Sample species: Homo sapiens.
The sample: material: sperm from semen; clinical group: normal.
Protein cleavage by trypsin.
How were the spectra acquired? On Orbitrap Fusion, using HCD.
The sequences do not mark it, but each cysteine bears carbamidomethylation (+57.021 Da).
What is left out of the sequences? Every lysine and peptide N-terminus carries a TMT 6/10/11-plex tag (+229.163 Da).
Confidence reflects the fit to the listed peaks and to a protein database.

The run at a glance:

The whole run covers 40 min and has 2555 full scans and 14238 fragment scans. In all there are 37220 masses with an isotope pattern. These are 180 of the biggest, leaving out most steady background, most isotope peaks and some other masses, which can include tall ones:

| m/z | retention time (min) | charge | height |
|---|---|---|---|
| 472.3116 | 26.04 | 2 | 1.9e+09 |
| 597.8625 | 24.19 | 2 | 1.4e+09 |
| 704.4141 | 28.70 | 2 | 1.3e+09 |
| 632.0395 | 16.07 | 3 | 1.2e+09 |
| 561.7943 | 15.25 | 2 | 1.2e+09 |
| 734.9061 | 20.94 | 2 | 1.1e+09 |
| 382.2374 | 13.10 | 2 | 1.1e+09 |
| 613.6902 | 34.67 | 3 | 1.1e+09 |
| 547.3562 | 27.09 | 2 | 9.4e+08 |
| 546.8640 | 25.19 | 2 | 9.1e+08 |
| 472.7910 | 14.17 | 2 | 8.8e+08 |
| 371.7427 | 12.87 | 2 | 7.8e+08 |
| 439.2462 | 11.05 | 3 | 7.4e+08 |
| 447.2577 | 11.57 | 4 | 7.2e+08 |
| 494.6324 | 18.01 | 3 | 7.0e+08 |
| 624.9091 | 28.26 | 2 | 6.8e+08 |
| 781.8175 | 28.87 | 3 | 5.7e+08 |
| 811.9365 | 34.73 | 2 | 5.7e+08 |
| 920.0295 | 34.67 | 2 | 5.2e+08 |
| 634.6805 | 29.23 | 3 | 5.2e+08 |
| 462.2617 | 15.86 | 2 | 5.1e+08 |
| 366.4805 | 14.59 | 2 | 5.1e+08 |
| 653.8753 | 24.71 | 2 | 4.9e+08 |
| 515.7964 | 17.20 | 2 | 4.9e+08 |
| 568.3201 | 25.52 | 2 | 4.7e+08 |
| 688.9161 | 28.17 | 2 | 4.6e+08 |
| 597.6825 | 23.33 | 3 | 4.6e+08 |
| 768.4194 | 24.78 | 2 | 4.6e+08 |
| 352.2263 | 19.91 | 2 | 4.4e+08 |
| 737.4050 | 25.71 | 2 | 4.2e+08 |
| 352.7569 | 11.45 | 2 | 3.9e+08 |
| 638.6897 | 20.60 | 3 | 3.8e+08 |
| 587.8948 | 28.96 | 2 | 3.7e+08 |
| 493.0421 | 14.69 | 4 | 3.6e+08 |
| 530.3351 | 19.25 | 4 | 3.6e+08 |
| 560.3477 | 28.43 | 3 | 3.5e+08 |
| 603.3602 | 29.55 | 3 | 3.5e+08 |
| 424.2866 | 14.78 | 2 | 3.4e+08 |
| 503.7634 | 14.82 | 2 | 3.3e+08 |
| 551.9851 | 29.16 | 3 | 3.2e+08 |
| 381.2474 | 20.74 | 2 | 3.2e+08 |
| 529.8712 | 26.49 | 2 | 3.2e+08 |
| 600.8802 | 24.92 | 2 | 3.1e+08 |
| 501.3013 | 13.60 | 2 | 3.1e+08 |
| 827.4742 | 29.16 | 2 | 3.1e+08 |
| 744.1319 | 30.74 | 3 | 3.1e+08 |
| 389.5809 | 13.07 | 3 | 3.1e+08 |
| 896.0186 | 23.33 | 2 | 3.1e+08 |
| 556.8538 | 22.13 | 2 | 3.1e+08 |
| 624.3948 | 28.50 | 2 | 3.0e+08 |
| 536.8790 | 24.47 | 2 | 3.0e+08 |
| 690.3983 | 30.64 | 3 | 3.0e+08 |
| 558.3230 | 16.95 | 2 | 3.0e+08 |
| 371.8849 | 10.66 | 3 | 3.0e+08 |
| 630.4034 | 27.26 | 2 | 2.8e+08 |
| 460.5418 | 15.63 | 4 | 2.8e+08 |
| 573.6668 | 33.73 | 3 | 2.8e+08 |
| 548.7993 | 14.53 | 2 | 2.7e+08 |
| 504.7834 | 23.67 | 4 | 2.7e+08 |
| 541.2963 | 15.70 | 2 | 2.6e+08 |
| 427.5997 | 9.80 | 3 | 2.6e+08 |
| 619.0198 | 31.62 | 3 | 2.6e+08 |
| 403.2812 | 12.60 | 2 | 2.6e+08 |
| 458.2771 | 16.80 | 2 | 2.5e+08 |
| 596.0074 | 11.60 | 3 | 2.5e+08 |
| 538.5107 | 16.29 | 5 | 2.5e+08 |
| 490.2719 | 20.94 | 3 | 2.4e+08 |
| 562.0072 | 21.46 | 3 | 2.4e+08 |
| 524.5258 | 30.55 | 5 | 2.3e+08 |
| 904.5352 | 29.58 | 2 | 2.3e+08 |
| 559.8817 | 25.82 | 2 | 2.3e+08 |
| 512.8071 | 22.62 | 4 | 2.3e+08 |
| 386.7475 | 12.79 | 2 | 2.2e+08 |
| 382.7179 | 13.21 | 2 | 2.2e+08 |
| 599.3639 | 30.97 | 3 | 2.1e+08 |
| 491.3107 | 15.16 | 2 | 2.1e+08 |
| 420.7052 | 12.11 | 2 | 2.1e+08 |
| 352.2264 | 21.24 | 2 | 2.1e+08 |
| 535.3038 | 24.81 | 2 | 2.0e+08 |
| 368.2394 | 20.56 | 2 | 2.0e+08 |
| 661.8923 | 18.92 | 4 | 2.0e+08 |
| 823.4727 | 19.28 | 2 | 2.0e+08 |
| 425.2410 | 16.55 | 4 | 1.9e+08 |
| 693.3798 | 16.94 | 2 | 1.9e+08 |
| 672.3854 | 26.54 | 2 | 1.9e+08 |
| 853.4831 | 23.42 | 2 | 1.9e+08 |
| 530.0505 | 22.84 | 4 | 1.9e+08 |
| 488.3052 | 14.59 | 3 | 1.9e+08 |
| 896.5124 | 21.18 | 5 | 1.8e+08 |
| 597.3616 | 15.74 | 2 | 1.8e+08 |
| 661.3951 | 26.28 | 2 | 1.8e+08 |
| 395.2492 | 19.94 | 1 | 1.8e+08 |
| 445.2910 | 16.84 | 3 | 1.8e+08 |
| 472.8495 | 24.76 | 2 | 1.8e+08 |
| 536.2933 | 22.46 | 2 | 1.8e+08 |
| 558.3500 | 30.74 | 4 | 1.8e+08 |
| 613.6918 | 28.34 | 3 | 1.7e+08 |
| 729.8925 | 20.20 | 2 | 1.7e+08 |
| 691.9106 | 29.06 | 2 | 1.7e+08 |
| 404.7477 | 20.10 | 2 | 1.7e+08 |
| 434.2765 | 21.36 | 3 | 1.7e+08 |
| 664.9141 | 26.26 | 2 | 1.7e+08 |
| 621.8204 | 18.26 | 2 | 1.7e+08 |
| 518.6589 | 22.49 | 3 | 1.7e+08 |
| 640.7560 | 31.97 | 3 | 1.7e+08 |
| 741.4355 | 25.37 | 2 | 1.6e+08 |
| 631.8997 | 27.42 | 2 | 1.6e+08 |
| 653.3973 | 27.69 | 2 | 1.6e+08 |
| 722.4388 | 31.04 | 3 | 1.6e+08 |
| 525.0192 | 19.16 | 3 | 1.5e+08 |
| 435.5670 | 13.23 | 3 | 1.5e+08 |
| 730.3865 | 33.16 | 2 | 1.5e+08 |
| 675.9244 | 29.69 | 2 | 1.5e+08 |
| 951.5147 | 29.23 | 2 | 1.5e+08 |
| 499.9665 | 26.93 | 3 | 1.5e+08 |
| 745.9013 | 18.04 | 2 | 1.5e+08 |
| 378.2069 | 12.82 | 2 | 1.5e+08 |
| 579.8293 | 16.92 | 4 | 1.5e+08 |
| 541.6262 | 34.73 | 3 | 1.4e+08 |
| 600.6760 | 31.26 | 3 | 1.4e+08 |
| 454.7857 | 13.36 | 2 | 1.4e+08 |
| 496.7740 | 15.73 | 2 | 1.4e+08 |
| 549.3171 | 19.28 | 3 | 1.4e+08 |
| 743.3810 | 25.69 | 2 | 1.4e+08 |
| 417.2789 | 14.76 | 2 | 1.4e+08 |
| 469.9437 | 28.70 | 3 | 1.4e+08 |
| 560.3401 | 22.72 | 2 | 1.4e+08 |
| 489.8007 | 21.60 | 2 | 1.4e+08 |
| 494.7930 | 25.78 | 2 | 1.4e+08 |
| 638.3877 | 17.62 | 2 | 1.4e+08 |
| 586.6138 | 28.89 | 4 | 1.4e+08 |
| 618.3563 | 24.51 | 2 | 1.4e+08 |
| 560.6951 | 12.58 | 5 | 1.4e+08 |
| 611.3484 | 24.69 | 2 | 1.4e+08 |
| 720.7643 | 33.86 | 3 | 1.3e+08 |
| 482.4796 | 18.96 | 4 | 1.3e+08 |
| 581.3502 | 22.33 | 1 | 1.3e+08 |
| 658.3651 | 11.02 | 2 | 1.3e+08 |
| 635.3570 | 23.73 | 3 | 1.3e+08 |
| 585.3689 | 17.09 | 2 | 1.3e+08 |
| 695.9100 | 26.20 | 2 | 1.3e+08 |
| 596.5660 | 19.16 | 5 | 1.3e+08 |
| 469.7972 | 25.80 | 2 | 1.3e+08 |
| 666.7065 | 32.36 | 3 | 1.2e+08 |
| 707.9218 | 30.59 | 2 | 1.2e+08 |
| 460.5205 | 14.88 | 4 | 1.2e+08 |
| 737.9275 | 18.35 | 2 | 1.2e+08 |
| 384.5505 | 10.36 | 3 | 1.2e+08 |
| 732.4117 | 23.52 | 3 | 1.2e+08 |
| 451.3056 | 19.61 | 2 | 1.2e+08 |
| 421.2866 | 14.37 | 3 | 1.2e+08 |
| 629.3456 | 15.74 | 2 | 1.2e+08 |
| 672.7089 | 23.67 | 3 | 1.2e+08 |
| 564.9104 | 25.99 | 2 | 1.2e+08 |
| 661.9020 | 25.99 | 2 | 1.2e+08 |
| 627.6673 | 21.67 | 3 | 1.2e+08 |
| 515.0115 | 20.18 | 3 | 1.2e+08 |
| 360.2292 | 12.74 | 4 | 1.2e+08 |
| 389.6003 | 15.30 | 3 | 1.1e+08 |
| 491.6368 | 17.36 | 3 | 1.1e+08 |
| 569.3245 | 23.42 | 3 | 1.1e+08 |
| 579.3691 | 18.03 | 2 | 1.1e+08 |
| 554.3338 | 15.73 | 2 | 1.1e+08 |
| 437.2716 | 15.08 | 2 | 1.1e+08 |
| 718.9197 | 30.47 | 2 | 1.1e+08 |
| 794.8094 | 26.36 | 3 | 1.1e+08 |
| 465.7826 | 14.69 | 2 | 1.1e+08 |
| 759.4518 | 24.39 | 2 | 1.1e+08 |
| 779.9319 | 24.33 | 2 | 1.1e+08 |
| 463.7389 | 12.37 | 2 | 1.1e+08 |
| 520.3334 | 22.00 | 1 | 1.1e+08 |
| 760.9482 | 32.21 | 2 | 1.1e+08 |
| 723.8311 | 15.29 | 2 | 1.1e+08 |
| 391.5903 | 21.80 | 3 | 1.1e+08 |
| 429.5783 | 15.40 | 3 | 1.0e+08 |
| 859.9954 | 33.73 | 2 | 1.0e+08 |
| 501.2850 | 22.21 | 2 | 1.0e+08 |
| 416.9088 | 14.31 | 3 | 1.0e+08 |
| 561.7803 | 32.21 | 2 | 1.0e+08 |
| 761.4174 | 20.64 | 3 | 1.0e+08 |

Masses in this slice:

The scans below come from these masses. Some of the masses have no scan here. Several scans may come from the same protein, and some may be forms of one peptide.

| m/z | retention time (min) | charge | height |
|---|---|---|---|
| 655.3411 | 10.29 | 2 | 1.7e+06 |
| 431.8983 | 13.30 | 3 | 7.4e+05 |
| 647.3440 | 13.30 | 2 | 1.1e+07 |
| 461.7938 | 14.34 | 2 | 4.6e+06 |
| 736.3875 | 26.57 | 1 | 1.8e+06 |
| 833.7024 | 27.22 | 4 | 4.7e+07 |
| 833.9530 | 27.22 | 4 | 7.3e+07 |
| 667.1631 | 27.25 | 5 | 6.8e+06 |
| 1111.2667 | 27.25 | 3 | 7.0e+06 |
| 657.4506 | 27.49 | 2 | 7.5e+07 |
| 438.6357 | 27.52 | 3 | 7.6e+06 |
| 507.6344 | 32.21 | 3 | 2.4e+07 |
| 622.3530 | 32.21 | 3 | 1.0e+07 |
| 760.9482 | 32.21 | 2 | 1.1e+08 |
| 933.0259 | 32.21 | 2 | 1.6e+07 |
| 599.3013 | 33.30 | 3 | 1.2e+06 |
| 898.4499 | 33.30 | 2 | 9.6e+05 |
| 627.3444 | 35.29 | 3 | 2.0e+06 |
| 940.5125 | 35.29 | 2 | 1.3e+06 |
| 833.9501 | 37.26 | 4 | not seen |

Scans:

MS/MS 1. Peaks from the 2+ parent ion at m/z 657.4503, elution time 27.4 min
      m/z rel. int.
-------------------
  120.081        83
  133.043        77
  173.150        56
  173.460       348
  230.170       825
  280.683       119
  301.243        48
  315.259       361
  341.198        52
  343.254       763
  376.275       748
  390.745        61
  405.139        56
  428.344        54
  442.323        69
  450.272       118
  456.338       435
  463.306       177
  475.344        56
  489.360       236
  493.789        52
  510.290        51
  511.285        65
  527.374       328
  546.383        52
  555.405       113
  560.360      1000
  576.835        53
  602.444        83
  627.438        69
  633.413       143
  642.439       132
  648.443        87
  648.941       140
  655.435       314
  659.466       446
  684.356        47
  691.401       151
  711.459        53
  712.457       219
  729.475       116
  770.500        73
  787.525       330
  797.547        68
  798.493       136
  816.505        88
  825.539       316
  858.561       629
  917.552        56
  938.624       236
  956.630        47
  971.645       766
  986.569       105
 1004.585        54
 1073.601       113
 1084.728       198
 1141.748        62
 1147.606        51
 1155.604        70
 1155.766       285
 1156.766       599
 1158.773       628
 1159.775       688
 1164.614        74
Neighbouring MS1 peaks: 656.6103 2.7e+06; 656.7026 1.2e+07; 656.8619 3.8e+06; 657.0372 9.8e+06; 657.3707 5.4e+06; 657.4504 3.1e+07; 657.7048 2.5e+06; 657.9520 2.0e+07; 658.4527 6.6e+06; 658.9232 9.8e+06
Peak assignments: 376.28 = y1, 489.36 = y2, 602.44 = y3, 659.47 = y4, 787.53 = y5, 858.56 = y6, 971.65 = y7, 343.25 = b1, 456.34 = b2, 527.37 = b3, 655.44 = b4, 712.46 = b5, 825.54 = b6, 938.62 = b7, 642.44 = y4-NH3, 770.50 = y5-NH3, 315.26 = a1, 428.34 = a2, 627.44 = a4, 797.55 = a6, 648.44 = prec-H2O++, 648.94 = prec-NH3++, 230.17 = intact tag
Matches:
1. IIAQGLIK: highly likely, 85%
2. LLAQGLIK: less likely, 10%
Leucine and isoleucine cannot be told apart here.

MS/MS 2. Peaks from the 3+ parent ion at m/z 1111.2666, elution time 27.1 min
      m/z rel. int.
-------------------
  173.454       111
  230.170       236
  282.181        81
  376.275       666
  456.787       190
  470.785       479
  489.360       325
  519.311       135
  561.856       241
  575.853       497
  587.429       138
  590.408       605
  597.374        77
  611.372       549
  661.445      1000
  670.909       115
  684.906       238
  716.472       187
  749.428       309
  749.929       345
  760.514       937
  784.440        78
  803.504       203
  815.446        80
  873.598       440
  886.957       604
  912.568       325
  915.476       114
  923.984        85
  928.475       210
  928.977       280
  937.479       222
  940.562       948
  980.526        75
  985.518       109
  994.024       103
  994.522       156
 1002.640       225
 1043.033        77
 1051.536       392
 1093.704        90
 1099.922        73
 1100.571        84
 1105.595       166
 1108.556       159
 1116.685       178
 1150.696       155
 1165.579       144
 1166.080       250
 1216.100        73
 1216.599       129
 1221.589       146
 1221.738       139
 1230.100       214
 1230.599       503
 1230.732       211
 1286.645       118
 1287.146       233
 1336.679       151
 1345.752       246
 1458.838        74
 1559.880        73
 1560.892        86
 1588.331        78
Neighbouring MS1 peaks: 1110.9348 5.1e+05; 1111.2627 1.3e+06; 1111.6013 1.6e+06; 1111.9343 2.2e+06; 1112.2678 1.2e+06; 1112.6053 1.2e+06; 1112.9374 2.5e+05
Peak assignments: 376.28 = y1, 489.36 = y2, 590.41 = y3, 661.45 = y4, 760.51 = y5, 873.60 = y6, 1002.64 = y7, 1116.69 = y8, 1230.73 = y9, 1345.75 = y10, 1458.84 = y11, 1559.88 = y12, 587.43 = b1, 716.47 = b2, 803.50 = b3, 940.56 = b4, 470.79 = b4++, 519.31 = b5++, 1150.70 = b6, 575.85 = b6++, 1221.74 = b7, 611.37 = b7++, 684.91 = b8++, 749.43 = b9++, 886.96 = b11++, 937.48 = b12++, 994.02 = b13++, 1051.54 = b14++, 1108.56 = b15++, 1165.58 = b16++, 1230.10 = b17++, 1286.65 = b18++, 928.48 = b12-H2O++, 985.52 = b13-NH3++, 1221.59 = b17-NH3++, 912.57 = a4, 1105.60 = prec-NH3+++, 282.18 = int(PLA), 230.17 = intact tag, 749.93 = b9++ M+1, 928.98 = b12-H2O++ M+1, 994.52 = b13++ M+1, 1166.08 = b16++ M+1, 1230.60 = b17++ M+1, 1287.15 = b18++ M+1, 1560.89 = y12 M+1
Matches:
1. KESHPLAFECDTLDNNEIVATIK: almost certain, 99%

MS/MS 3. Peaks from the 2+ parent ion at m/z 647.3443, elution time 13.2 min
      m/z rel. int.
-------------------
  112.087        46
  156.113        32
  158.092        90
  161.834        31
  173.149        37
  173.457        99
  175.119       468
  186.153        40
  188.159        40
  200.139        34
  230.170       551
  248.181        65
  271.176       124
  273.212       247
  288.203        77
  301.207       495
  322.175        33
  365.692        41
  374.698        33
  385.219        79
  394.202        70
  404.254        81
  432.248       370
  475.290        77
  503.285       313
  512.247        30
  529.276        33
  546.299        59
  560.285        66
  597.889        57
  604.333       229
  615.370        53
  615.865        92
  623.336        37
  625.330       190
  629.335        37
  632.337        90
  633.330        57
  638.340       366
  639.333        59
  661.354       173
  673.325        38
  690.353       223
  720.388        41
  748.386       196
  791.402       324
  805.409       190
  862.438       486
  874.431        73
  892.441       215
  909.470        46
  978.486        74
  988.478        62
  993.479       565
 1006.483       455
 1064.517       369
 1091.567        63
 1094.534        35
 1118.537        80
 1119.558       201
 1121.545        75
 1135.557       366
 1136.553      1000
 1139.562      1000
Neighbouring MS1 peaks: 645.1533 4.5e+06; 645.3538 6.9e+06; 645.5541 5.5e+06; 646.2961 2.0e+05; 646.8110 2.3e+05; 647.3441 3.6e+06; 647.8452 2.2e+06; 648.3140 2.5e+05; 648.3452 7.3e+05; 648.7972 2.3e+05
Peak assignments: 175.12 = y1, 288.20 = y2, 546.30 = y5, 633.33 = y6, 690.35 = y7, 791.40 = y8, 862.44 = y9, 993.48 = y10, 301.21 = b1, 432.25 = b2, 503.29 = b3, 604.33 = b4, 661.35 = b5, 748.39 = b6, 805.41 = b7, 892.44 = b8, 1006.48 = b9, 1119.56 = b10, 158.09 = y1-NH3, 271.18 = y2-NH3, 385.22 = y3-NH3, 529.28 = y5-NH3, 673.33 = y7-NH3, 874.43 = b8-H2O, 988.48 = b9-H2O, 273.21 = a1, 404.25 = a2, 475.29 = a3, 720.39 = a6, 978.49 = a9, 1091.57 = a10, 638.34 = prec-H2O++, 112.09 = R-NH3 immonium, 230.17 = intact tag
Matches:
1. AMATGSGSNLR: almost certain, 99%

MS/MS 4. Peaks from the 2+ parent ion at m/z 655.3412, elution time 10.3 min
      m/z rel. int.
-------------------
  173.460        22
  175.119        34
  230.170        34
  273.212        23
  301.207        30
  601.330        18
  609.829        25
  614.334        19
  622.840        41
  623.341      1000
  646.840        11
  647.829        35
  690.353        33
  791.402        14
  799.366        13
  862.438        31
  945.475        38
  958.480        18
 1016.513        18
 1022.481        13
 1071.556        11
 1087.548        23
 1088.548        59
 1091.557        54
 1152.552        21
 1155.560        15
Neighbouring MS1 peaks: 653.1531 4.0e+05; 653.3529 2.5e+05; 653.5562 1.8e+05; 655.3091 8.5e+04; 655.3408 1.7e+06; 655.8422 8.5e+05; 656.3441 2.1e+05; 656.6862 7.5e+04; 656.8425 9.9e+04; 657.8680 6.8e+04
Against scan 3, this peptide measures about 15.99 Da heavier. The peaks in common include scan 3's b1, y1, y7, y8 and y9. Shifted by that mass: that scan's b9 to 1022.48.
Peak assignments: 175.12 = y1, 690.35 = y7, 791.40 = y8, 862.44 = y9, 301.21 = b1, 1022.48 = b9, 945.48 = y10-CH4SO, 958.48 = b9-CH4SO, 1071.56 = b10-CH4SO, 273.21 = a1, 623.34 = prec-CH4SO++, 230.17 = intact tag
Matches:
1. AM[Oxidation]ATGSGSNLR: highly likely, 90%

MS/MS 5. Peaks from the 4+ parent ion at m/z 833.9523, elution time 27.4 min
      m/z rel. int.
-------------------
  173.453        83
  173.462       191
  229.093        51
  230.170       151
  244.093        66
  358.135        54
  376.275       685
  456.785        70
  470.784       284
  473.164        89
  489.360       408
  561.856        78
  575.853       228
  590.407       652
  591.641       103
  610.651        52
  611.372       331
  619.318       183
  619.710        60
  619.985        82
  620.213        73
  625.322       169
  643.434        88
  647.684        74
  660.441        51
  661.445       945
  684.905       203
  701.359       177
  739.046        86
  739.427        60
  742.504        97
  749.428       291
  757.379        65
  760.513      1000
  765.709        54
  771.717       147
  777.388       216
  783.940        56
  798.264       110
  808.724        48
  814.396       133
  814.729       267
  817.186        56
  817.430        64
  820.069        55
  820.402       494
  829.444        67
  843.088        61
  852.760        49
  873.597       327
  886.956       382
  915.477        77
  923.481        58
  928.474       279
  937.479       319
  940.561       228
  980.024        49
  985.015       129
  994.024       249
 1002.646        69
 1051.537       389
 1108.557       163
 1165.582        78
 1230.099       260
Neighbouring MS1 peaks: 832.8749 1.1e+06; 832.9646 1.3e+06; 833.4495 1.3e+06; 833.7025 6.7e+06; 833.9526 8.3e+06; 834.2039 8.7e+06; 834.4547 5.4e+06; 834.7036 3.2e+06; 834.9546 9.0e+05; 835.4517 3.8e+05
Peak assignments: 376.28 = y1, 489.36 = y2, 590.41 = y3, 661.45 = y4, 760.51 = y5, 873.60 = y6, 1002.65 = y7, 940.56 = b4, 470.78 = b4++, 575.85 = b6++, 611.37 = b7++, 684.91 = b8++, 749.43 = b9++, 829.44 = b10++, 886.96 = b11++, 591.64 = b11+++, 937.48 = b12++, 625.32 = b12+++, 994.02 = b13++, 1051.54 = b14++, 701.36 = b14+++, 1108.56 = b15++, 1165.58 = b16++, 777.39 = b16+++, 1230.10 = b17++, 820.40 = b17+++, 643.43 = y4-H2O, 742.50 = y5-H2O, 928.47 = b12-H2O++, 985.02 = b13-H2O++, 229.09 = int(NN), 244.09 = int(NE), 358.14 = int(NNE), 473.16 = int(DNNE), 230.17 = intact tag
Matches:
1. KESHPLAFECDTLDNNEIVATIK via the M+1 peak: almost certain, 99%

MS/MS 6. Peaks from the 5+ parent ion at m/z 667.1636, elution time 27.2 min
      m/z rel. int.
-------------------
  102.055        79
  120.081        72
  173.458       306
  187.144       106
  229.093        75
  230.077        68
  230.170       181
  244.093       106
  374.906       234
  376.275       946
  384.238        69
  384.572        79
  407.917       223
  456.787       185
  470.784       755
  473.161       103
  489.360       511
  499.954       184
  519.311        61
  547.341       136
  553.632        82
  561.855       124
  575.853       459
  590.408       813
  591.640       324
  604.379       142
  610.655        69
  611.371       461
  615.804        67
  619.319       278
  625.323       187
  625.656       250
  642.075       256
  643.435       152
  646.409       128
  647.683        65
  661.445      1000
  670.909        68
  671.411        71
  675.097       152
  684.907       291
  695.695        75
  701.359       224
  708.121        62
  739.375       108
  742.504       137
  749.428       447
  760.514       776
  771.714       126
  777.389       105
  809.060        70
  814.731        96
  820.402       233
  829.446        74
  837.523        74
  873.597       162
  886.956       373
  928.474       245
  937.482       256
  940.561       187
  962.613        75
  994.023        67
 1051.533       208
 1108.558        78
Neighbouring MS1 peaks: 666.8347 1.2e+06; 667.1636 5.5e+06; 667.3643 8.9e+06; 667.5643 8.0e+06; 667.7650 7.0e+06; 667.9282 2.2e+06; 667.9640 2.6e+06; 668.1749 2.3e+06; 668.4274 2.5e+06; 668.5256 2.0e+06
The same neutral mass as scan 2, at another charge and at about the same time. The peaks in common include scan 2's b14++, b15++, y1, y2, y3, y4, y5 and y6.
Peak assignments: 376.28 = y1, 489.36 = y2, 590.41 = y3, 661.45 = y4, 760.51 = y5, 873.60 = y6, 940.56 = b4, 470.78 = b4++, 519.31 = b5++, 575.85 = b6++, 384.24 = b6+++, 611.37 = b7++, 407.92 = b7+++, 684.91 = b8++, 749.43 = b9++, 499.95 = b9+++, 829.45 = b10++, 886.96 = b11++, 591.64 = b11+++, 937.48 = b12++, 625.32 = b12+++, 994.02 = b13++, 1051.53 = b14++, 701.36 = b14+++, 1108.56 = b15++, 739.38 = b15+++, 777.39 = b16+++, 820.40 = b17+++, 643.44 = y4-H2O, 742.50 = y5-H2O, 928.47 = b12-H2O++, 229.09 = int(NN), 230.08 = int(DN), 244.09 = int(NE), 473.16 = int(DNNE), 102.06 = E immonium, 120.08 = F immonium, 230.17 = intact tag, 384.57 = b6+++ M+1, 625.66 = b12+++ M+1
Matches:
1. KESHPLAFECDTLDNNEIVATIK: almost certain, 99%

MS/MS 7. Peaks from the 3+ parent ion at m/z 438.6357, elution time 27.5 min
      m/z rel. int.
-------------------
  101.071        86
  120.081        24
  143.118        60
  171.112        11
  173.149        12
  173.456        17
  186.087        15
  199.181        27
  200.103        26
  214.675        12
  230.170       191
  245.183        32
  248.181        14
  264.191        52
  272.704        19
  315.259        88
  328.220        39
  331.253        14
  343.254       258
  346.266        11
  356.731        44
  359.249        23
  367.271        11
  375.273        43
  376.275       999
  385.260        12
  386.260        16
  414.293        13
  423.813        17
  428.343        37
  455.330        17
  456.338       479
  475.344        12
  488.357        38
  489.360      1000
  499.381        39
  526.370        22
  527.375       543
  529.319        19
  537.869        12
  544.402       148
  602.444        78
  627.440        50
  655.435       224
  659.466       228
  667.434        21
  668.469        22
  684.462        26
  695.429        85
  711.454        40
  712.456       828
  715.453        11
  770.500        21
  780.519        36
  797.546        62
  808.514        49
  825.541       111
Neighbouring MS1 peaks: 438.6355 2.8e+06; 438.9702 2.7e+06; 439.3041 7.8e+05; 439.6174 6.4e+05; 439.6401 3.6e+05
Same neutral mass as scan 1, in a different charge state and at about the same time. The peaks in common include that scan's b3, b4, b5, b6, y1, y2, y3 and y4.
Peak assignments: 376.28 = y1, 489.36 = y2, 245.18 = y2++, 602.44 = y3, 659.47 = y4, 343.25 = b1, 456.34 = b2, 527.38 = b3, 655.44 = b4, 712.46 = b5, 825.54 = b6, 359.25 = y1-NH3, 770.50 = y5-NH3, 695.43 = b5-NH3, 808.51 = b6-NH3, 315.26 = a1, 428.34 = a2, 499.38 = a3, 627.44 = a4, 684.46 = a5, 797.55 = a6, 143.12 = int(GL-CO), 171.11 = int(GL), 186.09 = int(QG), 200.10 = int(AQ), 101.07 = Q immonium, 230.17 = intact tag
Matches:
1. IIAQGLIK: highly likely, 85%
2. LLAQGLIK: less likely, 10%
Leucine and isoleucine cannot be told apart here.

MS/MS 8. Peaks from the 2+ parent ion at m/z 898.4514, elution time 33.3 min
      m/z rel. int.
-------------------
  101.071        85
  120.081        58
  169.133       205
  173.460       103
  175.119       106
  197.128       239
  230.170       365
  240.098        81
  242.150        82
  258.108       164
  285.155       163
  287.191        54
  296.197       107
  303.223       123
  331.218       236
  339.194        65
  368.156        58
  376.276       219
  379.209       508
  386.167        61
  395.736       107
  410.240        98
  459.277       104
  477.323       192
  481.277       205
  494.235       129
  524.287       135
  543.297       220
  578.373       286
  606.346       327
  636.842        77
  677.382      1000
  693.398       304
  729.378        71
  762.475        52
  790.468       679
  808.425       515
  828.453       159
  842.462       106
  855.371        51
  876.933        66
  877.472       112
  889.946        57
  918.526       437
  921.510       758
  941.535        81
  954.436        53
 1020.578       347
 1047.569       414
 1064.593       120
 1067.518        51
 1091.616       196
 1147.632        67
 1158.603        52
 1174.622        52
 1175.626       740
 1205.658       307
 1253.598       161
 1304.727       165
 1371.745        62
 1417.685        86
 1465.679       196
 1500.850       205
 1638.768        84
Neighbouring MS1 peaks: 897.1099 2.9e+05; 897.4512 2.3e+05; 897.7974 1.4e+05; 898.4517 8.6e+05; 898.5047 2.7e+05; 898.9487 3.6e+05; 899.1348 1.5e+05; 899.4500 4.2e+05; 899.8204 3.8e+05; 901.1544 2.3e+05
Peak assignments: 175.12 = y1, 379.21 = y3, 494.24 = y4, 855.37 = y7, 954.44 = y8, 1067.52 = y9, 1253.60 = y10, 1465.68 = y12, 331.22 = b1, 543.30 = b3, 729.38 = b4, 842.46 = b5, 941.54 = b6, 1417.69 = b10, 303.22 = a1, 120.08 = F immonium, 230.17 = intact tag
Matches:
1. TPDWLVTMEN[Deamidated]GFR: almost certain, 99%

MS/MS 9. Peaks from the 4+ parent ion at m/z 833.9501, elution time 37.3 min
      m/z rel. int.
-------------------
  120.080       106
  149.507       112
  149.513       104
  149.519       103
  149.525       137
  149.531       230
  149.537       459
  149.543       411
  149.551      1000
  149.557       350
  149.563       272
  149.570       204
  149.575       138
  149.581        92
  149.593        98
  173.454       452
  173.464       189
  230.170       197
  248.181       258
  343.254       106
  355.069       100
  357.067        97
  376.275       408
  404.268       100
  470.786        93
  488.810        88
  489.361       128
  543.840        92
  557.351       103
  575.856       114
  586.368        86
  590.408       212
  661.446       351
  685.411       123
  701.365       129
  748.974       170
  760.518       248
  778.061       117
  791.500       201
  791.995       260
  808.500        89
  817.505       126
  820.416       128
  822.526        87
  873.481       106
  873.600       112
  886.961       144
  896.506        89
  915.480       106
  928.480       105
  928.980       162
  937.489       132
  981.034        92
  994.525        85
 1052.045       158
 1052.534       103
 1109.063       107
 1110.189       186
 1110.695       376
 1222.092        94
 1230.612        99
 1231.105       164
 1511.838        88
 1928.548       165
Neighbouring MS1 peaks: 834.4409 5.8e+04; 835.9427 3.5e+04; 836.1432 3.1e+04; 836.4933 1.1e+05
Relative to scan 6, this peptide measures about 0.99 Da heavier. Shared peaks include scan 6's b12++, b14+++, y1, y2, y3, y4, y5 and y6. Shifted by that mass, divided by the ion's charge: that scan's b15++ to 1109.06.
Peak assignments: 376.28 = y1, 489.36 = y2, 590.41 = y3, 661.45 = y4, 760.52 = y5, 873.60 = y6, 470.79 = b4++, 575.86 = b6++, 886.96 = b11++, 937.49 = b12++, 701.37 = b14+++, 1109.06 = b15++, 1230.61 = b17++, 928.48 = b12-H2O++, 928.98 = b12-NH3++, 1222.09 = b17-NH3++, 120.08 = F immonium, 230.17 = intact tag, 1231.11 = b17++ M+1
Matches:
1. KESHPLAFECDTLDN[Deamidated]NEIVATIK: about even, 50%
2. KESHPLAFECDTLDNNEIVATIK via the M+1 peak: less likely, 10%
3. KESHPLAFECDTLDNN[Deamidated]EIVATIK: less likely, 10%

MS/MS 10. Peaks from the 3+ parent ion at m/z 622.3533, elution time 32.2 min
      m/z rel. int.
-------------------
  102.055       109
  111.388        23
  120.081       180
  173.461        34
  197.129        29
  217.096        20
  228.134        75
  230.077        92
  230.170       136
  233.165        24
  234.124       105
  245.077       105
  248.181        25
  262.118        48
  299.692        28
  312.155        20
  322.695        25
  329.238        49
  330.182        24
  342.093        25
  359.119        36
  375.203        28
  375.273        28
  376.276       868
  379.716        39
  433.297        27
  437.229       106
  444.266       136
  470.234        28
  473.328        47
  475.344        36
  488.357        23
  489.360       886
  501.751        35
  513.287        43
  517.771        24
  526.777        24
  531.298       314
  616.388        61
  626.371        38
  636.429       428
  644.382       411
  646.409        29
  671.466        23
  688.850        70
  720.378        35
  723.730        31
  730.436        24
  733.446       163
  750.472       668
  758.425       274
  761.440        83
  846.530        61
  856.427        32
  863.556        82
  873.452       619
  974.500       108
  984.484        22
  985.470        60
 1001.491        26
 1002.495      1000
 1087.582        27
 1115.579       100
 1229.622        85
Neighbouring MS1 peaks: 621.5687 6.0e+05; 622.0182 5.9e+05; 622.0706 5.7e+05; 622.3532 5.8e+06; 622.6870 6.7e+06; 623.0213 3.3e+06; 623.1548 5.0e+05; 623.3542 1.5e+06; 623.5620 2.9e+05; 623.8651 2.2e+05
Peak assignments: 376.28 = y1, 489.36 = y2, 636.43 = y3, 750.47 = y4, 863.56 = y5, 329.24 = b1, 444.27 = b2, 531.30 = b3, 644.38 = b4, 758.43 = b5, 873.45 = b6, 1002.50 = b7, 1115.58 = b8, 1229.62 = b9, 733.45 = y4-NH3, 846.53 = y5-NH3, 513.29 = b3-H2O, 626.37 = b4-H2O, 856.43 = b6-NH3, 984.48 = b7-H2O, 985.47 = b7-NH3, 616.39 = a4, 974.50 = a7, 1087.58 = a8, 228.13 = int(LN), 230.08 = int(ND), 234.12 = int(NF-CO), 245.08 = int(DE), 262.12 = int(NF), 359.12 = int(NDE), 375.20 = int(INF), 102.06 = E immonium, 120.08 = F immonium, 230.17 = intact tag
Matches:
1. VDSLNDEINFLK: almost certain, 99%

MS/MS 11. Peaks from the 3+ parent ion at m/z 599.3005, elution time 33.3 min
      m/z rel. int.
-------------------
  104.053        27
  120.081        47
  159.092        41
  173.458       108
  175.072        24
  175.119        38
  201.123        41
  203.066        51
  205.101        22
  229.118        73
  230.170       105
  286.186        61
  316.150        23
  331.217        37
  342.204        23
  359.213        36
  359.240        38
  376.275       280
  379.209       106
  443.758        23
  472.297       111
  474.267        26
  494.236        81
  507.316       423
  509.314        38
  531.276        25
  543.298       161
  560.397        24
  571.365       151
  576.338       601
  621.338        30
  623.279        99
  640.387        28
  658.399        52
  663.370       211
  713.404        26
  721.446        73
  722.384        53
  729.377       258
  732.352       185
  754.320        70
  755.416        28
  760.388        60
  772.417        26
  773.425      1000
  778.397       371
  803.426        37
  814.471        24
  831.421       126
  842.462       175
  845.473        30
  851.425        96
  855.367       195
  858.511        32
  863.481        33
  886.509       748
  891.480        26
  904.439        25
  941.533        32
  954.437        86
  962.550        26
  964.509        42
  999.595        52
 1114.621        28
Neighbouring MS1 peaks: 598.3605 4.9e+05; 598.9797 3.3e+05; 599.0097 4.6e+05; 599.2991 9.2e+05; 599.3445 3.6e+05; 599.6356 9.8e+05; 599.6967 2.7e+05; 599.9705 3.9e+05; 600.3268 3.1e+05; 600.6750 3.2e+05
The same neutral mass as scan 8, at another charge and at about the same time. Recurring here: scan 8's b4, b5, b6, y1, y3, y4, y7 and y8.
Peak assignments: 175.12 = y1, 379.21 = y3, 494.24 = y4, 623.28 = y5, 754.32 = y6, 855.37 = y7, 954.44 = y8, 331.22 = b1, 543.30 = b3, 729.38 = b4, 842.46 = b5, 941.53 = b6, 814.47 = a5, 104.05 = M immonium, 120.08 = F immonium, 159.09 = W immonium, 230.17 = intact tag
Matches:
1. TPDWLVTMEN[Deamidated]GFR: almost certain, 99%

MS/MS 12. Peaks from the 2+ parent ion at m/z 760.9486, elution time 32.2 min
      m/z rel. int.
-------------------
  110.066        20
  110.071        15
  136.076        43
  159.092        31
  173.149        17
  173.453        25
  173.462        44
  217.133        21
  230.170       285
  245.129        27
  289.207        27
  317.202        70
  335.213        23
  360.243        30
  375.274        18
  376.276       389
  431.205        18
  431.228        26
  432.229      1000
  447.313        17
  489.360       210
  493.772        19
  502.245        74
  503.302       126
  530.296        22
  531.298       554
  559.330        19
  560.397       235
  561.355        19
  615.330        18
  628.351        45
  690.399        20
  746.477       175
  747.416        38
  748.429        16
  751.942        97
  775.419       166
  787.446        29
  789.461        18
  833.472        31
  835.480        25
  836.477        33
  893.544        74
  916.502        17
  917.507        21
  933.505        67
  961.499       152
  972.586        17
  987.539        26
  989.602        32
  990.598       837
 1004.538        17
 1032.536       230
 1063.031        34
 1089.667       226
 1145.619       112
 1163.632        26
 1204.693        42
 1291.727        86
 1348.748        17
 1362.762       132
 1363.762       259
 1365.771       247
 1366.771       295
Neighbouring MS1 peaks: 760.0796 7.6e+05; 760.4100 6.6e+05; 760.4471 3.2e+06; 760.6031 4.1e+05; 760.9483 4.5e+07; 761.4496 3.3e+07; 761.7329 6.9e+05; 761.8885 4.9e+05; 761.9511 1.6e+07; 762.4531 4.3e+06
Peak assignments: 376.28 = y1, 489.36 = y2, 560.40 = y3, 746.48 = y4, 893.54 = y5, 990.60 = y6, 1089.67 = y7, 1204.69 = y8, 317.20 = b1, 432.23 = b2, 531.30 = b3, 628.35 = b4, 775.42 = b5, 961.50 = b6, 1032.54 = b7, 1145.62 = b8, 289.21 = a1, 503.30 = a3, 933.51 = a6, 1004.54 = a7, 751.94 = prec-H2O++, 217.13 = int(PF-CO), 245.13 = int(PF), 431.21 = int(PFW), 502.25 = int(PFWA), 615.33 = int(PFWAI), 159.09 = W immonium, 230.17 = intact tag
Matches:
1. SDVPFWAIK: almost certain, 99%

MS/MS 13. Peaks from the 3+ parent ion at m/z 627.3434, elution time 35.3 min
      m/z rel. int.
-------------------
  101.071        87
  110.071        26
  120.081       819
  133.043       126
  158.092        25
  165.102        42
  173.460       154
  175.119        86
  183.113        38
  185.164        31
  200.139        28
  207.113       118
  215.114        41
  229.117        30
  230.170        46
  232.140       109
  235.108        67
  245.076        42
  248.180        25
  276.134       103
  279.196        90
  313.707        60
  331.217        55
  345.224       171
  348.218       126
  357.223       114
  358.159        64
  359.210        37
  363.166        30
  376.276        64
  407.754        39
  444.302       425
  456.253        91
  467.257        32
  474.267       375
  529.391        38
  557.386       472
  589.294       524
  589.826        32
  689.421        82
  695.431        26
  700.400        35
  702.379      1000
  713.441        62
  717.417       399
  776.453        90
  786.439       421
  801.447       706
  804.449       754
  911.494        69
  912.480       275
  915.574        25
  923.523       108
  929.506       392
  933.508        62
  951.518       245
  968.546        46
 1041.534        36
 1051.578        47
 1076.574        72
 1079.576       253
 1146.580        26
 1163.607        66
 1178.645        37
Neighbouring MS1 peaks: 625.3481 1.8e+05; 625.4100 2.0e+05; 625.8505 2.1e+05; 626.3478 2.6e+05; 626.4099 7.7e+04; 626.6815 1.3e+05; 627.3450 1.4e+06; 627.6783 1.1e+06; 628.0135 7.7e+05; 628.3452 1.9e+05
Peak assignments: 175.12 = y1, 232.14 = y2, 345.22 = y3, 474.27 = y4, 589.29 = y5, 702.38 = y6, 801.45 = y7, 929.51 = y8, 1076.57 = y9, 1163.61 = y10, 331.22 = b1, 444.30 = b2, 557.39 = b3, 717.42 = b4, 804.45 = b5, 951.52 = b6, 1079.58 = b7, 1178.65 = b8, 158.09 = y1-NH3, 215.11 = y2-NH3, 456.25 = y4-H2O, 911.49 = y8-H2O, 912.48 = y8-NH3, 1146.58 = y10-NH3, 786.44 = b5-H2O, 933.51 = b6-H2O, 529.39 = a3, 689.42 = a4, 776.45 = a5, 923.52 = a6, 1051.58 = a7, 207.11 = int(SF-CO), 229.12 = int(LD), 235.11 = int(SF), 245.08 = int(DE), 276.13 = int(FQ), 358.16 = int(LDE), 363.17 = int(SFQ), 101.07 = Q immonium, 120.08 = F immonium, 133.04 = C(cam) immonium, 230.17 = intact tag
Matches:
1. TLLCSFQVLDELGR: almost certain, 99%

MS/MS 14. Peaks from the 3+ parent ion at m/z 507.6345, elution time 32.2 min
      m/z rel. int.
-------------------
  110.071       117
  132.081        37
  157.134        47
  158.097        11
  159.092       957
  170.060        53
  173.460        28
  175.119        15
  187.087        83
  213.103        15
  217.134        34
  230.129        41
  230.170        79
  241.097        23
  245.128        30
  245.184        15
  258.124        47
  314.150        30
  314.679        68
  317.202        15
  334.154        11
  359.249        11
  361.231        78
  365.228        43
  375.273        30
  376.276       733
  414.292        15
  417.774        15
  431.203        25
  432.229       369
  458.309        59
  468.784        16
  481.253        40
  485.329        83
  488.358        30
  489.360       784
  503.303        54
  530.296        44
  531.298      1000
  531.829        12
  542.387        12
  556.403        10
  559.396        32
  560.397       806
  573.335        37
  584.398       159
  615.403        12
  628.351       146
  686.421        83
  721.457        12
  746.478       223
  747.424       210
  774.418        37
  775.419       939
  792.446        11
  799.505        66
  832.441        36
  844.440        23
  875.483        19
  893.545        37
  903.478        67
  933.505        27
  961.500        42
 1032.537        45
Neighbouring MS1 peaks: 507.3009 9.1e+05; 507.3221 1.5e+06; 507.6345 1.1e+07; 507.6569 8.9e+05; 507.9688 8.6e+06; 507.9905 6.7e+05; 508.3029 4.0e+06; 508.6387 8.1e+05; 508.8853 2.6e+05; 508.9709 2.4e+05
Same neutral mass as scan 12, at another charge and at about the same time. Shared peaks include that scan's b5, b6, b7, y1, y2, y3, y4 and y5.
Peak assignments: 376.28 = y1, 489.36 = y2, 245.18 = y2++, 560.40 = y3, 746.48 = y4, 893.55 = y5, 317.20 = b1, 432.23 = b2, 531.30 = b3, 628.35 = b4, 775.42 = b5, 961.50 = b6, 1032.54 = b7, 359.25 = y1-NH3, 542.39 = y3-H2O, 365.23 = y4-NH3++, 503.30 = a3, 747.42 = a5, 933.51 = a6, 217.13 = int(PF-CO), 230.13 = int(WA-CO), 245.13 = int(PF), 258.12 = int(WA), 334.15 = int(FW), 159.09 = W immonium, 230.17 = intact tag
Matches:
1. SDVPFWAIK: almost certain, 99%
Probably co-isolated: ALAVHLLDLGLR, charge 3, m/z 507.32; its peaks: 175.12 = y1, 414.29 = b2, 458.31 = y4, 485.33 = b3, 573.34 = y5, 584.40 = b4, 686.42 = y6, 721.46 = b5, 799.51 = y7

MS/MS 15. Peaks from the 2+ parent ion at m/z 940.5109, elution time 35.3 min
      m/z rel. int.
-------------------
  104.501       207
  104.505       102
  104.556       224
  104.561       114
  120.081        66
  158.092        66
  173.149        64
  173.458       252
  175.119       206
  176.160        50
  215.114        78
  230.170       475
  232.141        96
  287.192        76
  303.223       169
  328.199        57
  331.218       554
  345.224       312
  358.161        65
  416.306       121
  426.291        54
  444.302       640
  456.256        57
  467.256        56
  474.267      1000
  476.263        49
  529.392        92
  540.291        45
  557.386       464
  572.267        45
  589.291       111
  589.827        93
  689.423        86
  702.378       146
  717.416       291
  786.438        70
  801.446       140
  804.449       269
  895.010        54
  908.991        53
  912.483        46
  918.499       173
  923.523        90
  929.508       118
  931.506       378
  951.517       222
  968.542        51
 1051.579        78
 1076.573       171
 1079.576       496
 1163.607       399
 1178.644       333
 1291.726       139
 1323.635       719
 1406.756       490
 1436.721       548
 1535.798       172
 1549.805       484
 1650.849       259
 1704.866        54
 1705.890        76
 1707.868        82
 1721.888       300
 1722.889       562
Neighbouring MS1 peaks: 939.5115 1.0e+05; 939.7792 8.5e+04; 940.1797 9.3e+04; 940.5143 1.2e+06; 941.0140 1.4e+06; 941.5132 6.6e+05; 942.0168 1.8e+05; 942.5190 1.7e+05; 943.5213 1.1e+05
The same neutral mass as scan 13, in a different charge state and at about the same time. Shared peaks include scan 13's y3, y4, y5, y6, y7, y8, y9 and y10.
Peak assignments: 175.12 = y1, 232.14 = y2, 345.22 = y3, 474.27 = y4, 589.29 = y5, 702.38 = y6, 801.45 = y7, 929.51 = y8, 1076.57 = y9, 1163.61 = y10, 1323.64 = y11, 1436.72 = y12, 1549.81 = y13, 331.22 = b1, 444.30 = b2, 557.39 = b3, 717.42 = b4, 804.45 = b5, 951.52 = b6, 1079.58 = b7, 1178.64 = b8, 1291.73 = b9, 1406.76 = b10, 1535.80 = b11, 1705.89 = b13, 158.09 = y1-NH3, 215.11 = y2-NH3, 328.20 = y3-NH3, 456.26 = y4-H2O, 572.27 = y5-NH3, 912.48 = y8-NH3, 426.29 = b2-H2O, 786.44 = b5-H2O, 303.22 = a1, 416.31 = a2, 529.39 = a3, 689.42 = a4, 923.52 = a6, 1051.58 = a7, 931.51 = prec-H2O++, 358.16 = int(LDE), 120.08 = F immonium, 230.17 = intact tag
Matches:
1. TLLCSFQVLDELGR: almost certain, 99%

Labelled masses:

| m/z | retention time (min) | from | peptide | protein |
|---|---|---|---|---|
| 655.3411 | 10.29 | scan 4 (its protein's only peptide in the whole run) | AM[Oxidation]ATGSGSNLR | FAM209A (rests on one peptide) |
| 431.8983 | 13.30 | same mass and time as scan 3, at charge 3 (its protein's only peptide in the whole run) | AMATGSGSNLR | FAM209A (rests on one peptide) |
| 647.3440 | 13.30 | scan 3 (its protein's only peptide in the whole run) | AMATGSGSNLR | FAM209A (rests on one peptide) |
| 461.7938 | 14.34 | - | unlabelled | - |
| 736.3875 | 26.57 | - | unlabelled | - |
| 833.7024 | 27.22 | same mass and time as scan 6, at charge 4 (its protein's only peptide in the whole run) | KESHPLAFECDTLDNNEIVATIK | SPACA1 (rests on one peptide) |
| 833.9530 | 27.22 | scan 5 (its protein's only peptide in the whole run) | KESHPLAFECDTLDNNEIVATIK via the M+1 peak | SPACA1 (rests on one peptide) |
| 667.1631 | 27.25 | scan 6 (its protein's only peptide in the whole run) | KESHPLAFECDTLDNNEIVATIK | SPACA1 (rests on one peptide) |
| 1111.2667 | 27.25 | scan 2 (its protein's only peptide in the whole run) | KESHPLAFECDTLDNNEIVATIK | SPACA1 (rests on one peptide) |
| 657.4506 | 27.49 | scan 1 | IIAQGLIK | BPIFA3 (or a close relative) |
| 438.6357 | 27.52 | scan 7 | IIAQGLIK | BPIFA3 (or a close relative) |
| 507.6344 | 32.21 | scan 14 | SDVPFWAIK | CTSF |
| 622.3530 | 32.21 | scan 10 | VDSLNDEINFLK | KRT4 (or a close relative), a contaminant |
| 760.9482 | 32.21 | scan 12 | SDVPFWAIK | CTSF |
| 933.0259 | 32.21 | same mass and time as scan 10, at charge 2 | VDSLNDEINFLK | KRT4 (or a close relative), a contaminant |
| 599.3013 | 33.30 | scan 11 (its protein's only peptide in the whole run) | TPDWLVTMEN[Deamidated]GFR | FAM170A (rests on one peptide) |
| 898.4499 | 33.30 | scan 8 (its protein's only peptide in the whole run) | TPDWLVTMEN[Deamidated]GFR | FAM170A (rests on one peptide) |
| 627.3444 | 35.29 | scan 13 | TLLCSFQVLDELGR | CTSF |
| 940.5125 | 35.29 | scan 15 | TLLCSFQVLDELGR | CTSF |
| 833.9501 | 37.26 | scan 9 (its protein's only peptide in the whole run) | KESHPLAFECDTLDN[Deamidated]NEIVATIK (uncertain) | SPACA1, if the peptide is right (rests on one peptide) |

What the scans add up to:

- Scans 12, 13, 14 and 15: 2 peptides of Cathepsin F (CTSF, Q9UBX1). These scans cover residues 103-116 and 442-450 of its 484 residues.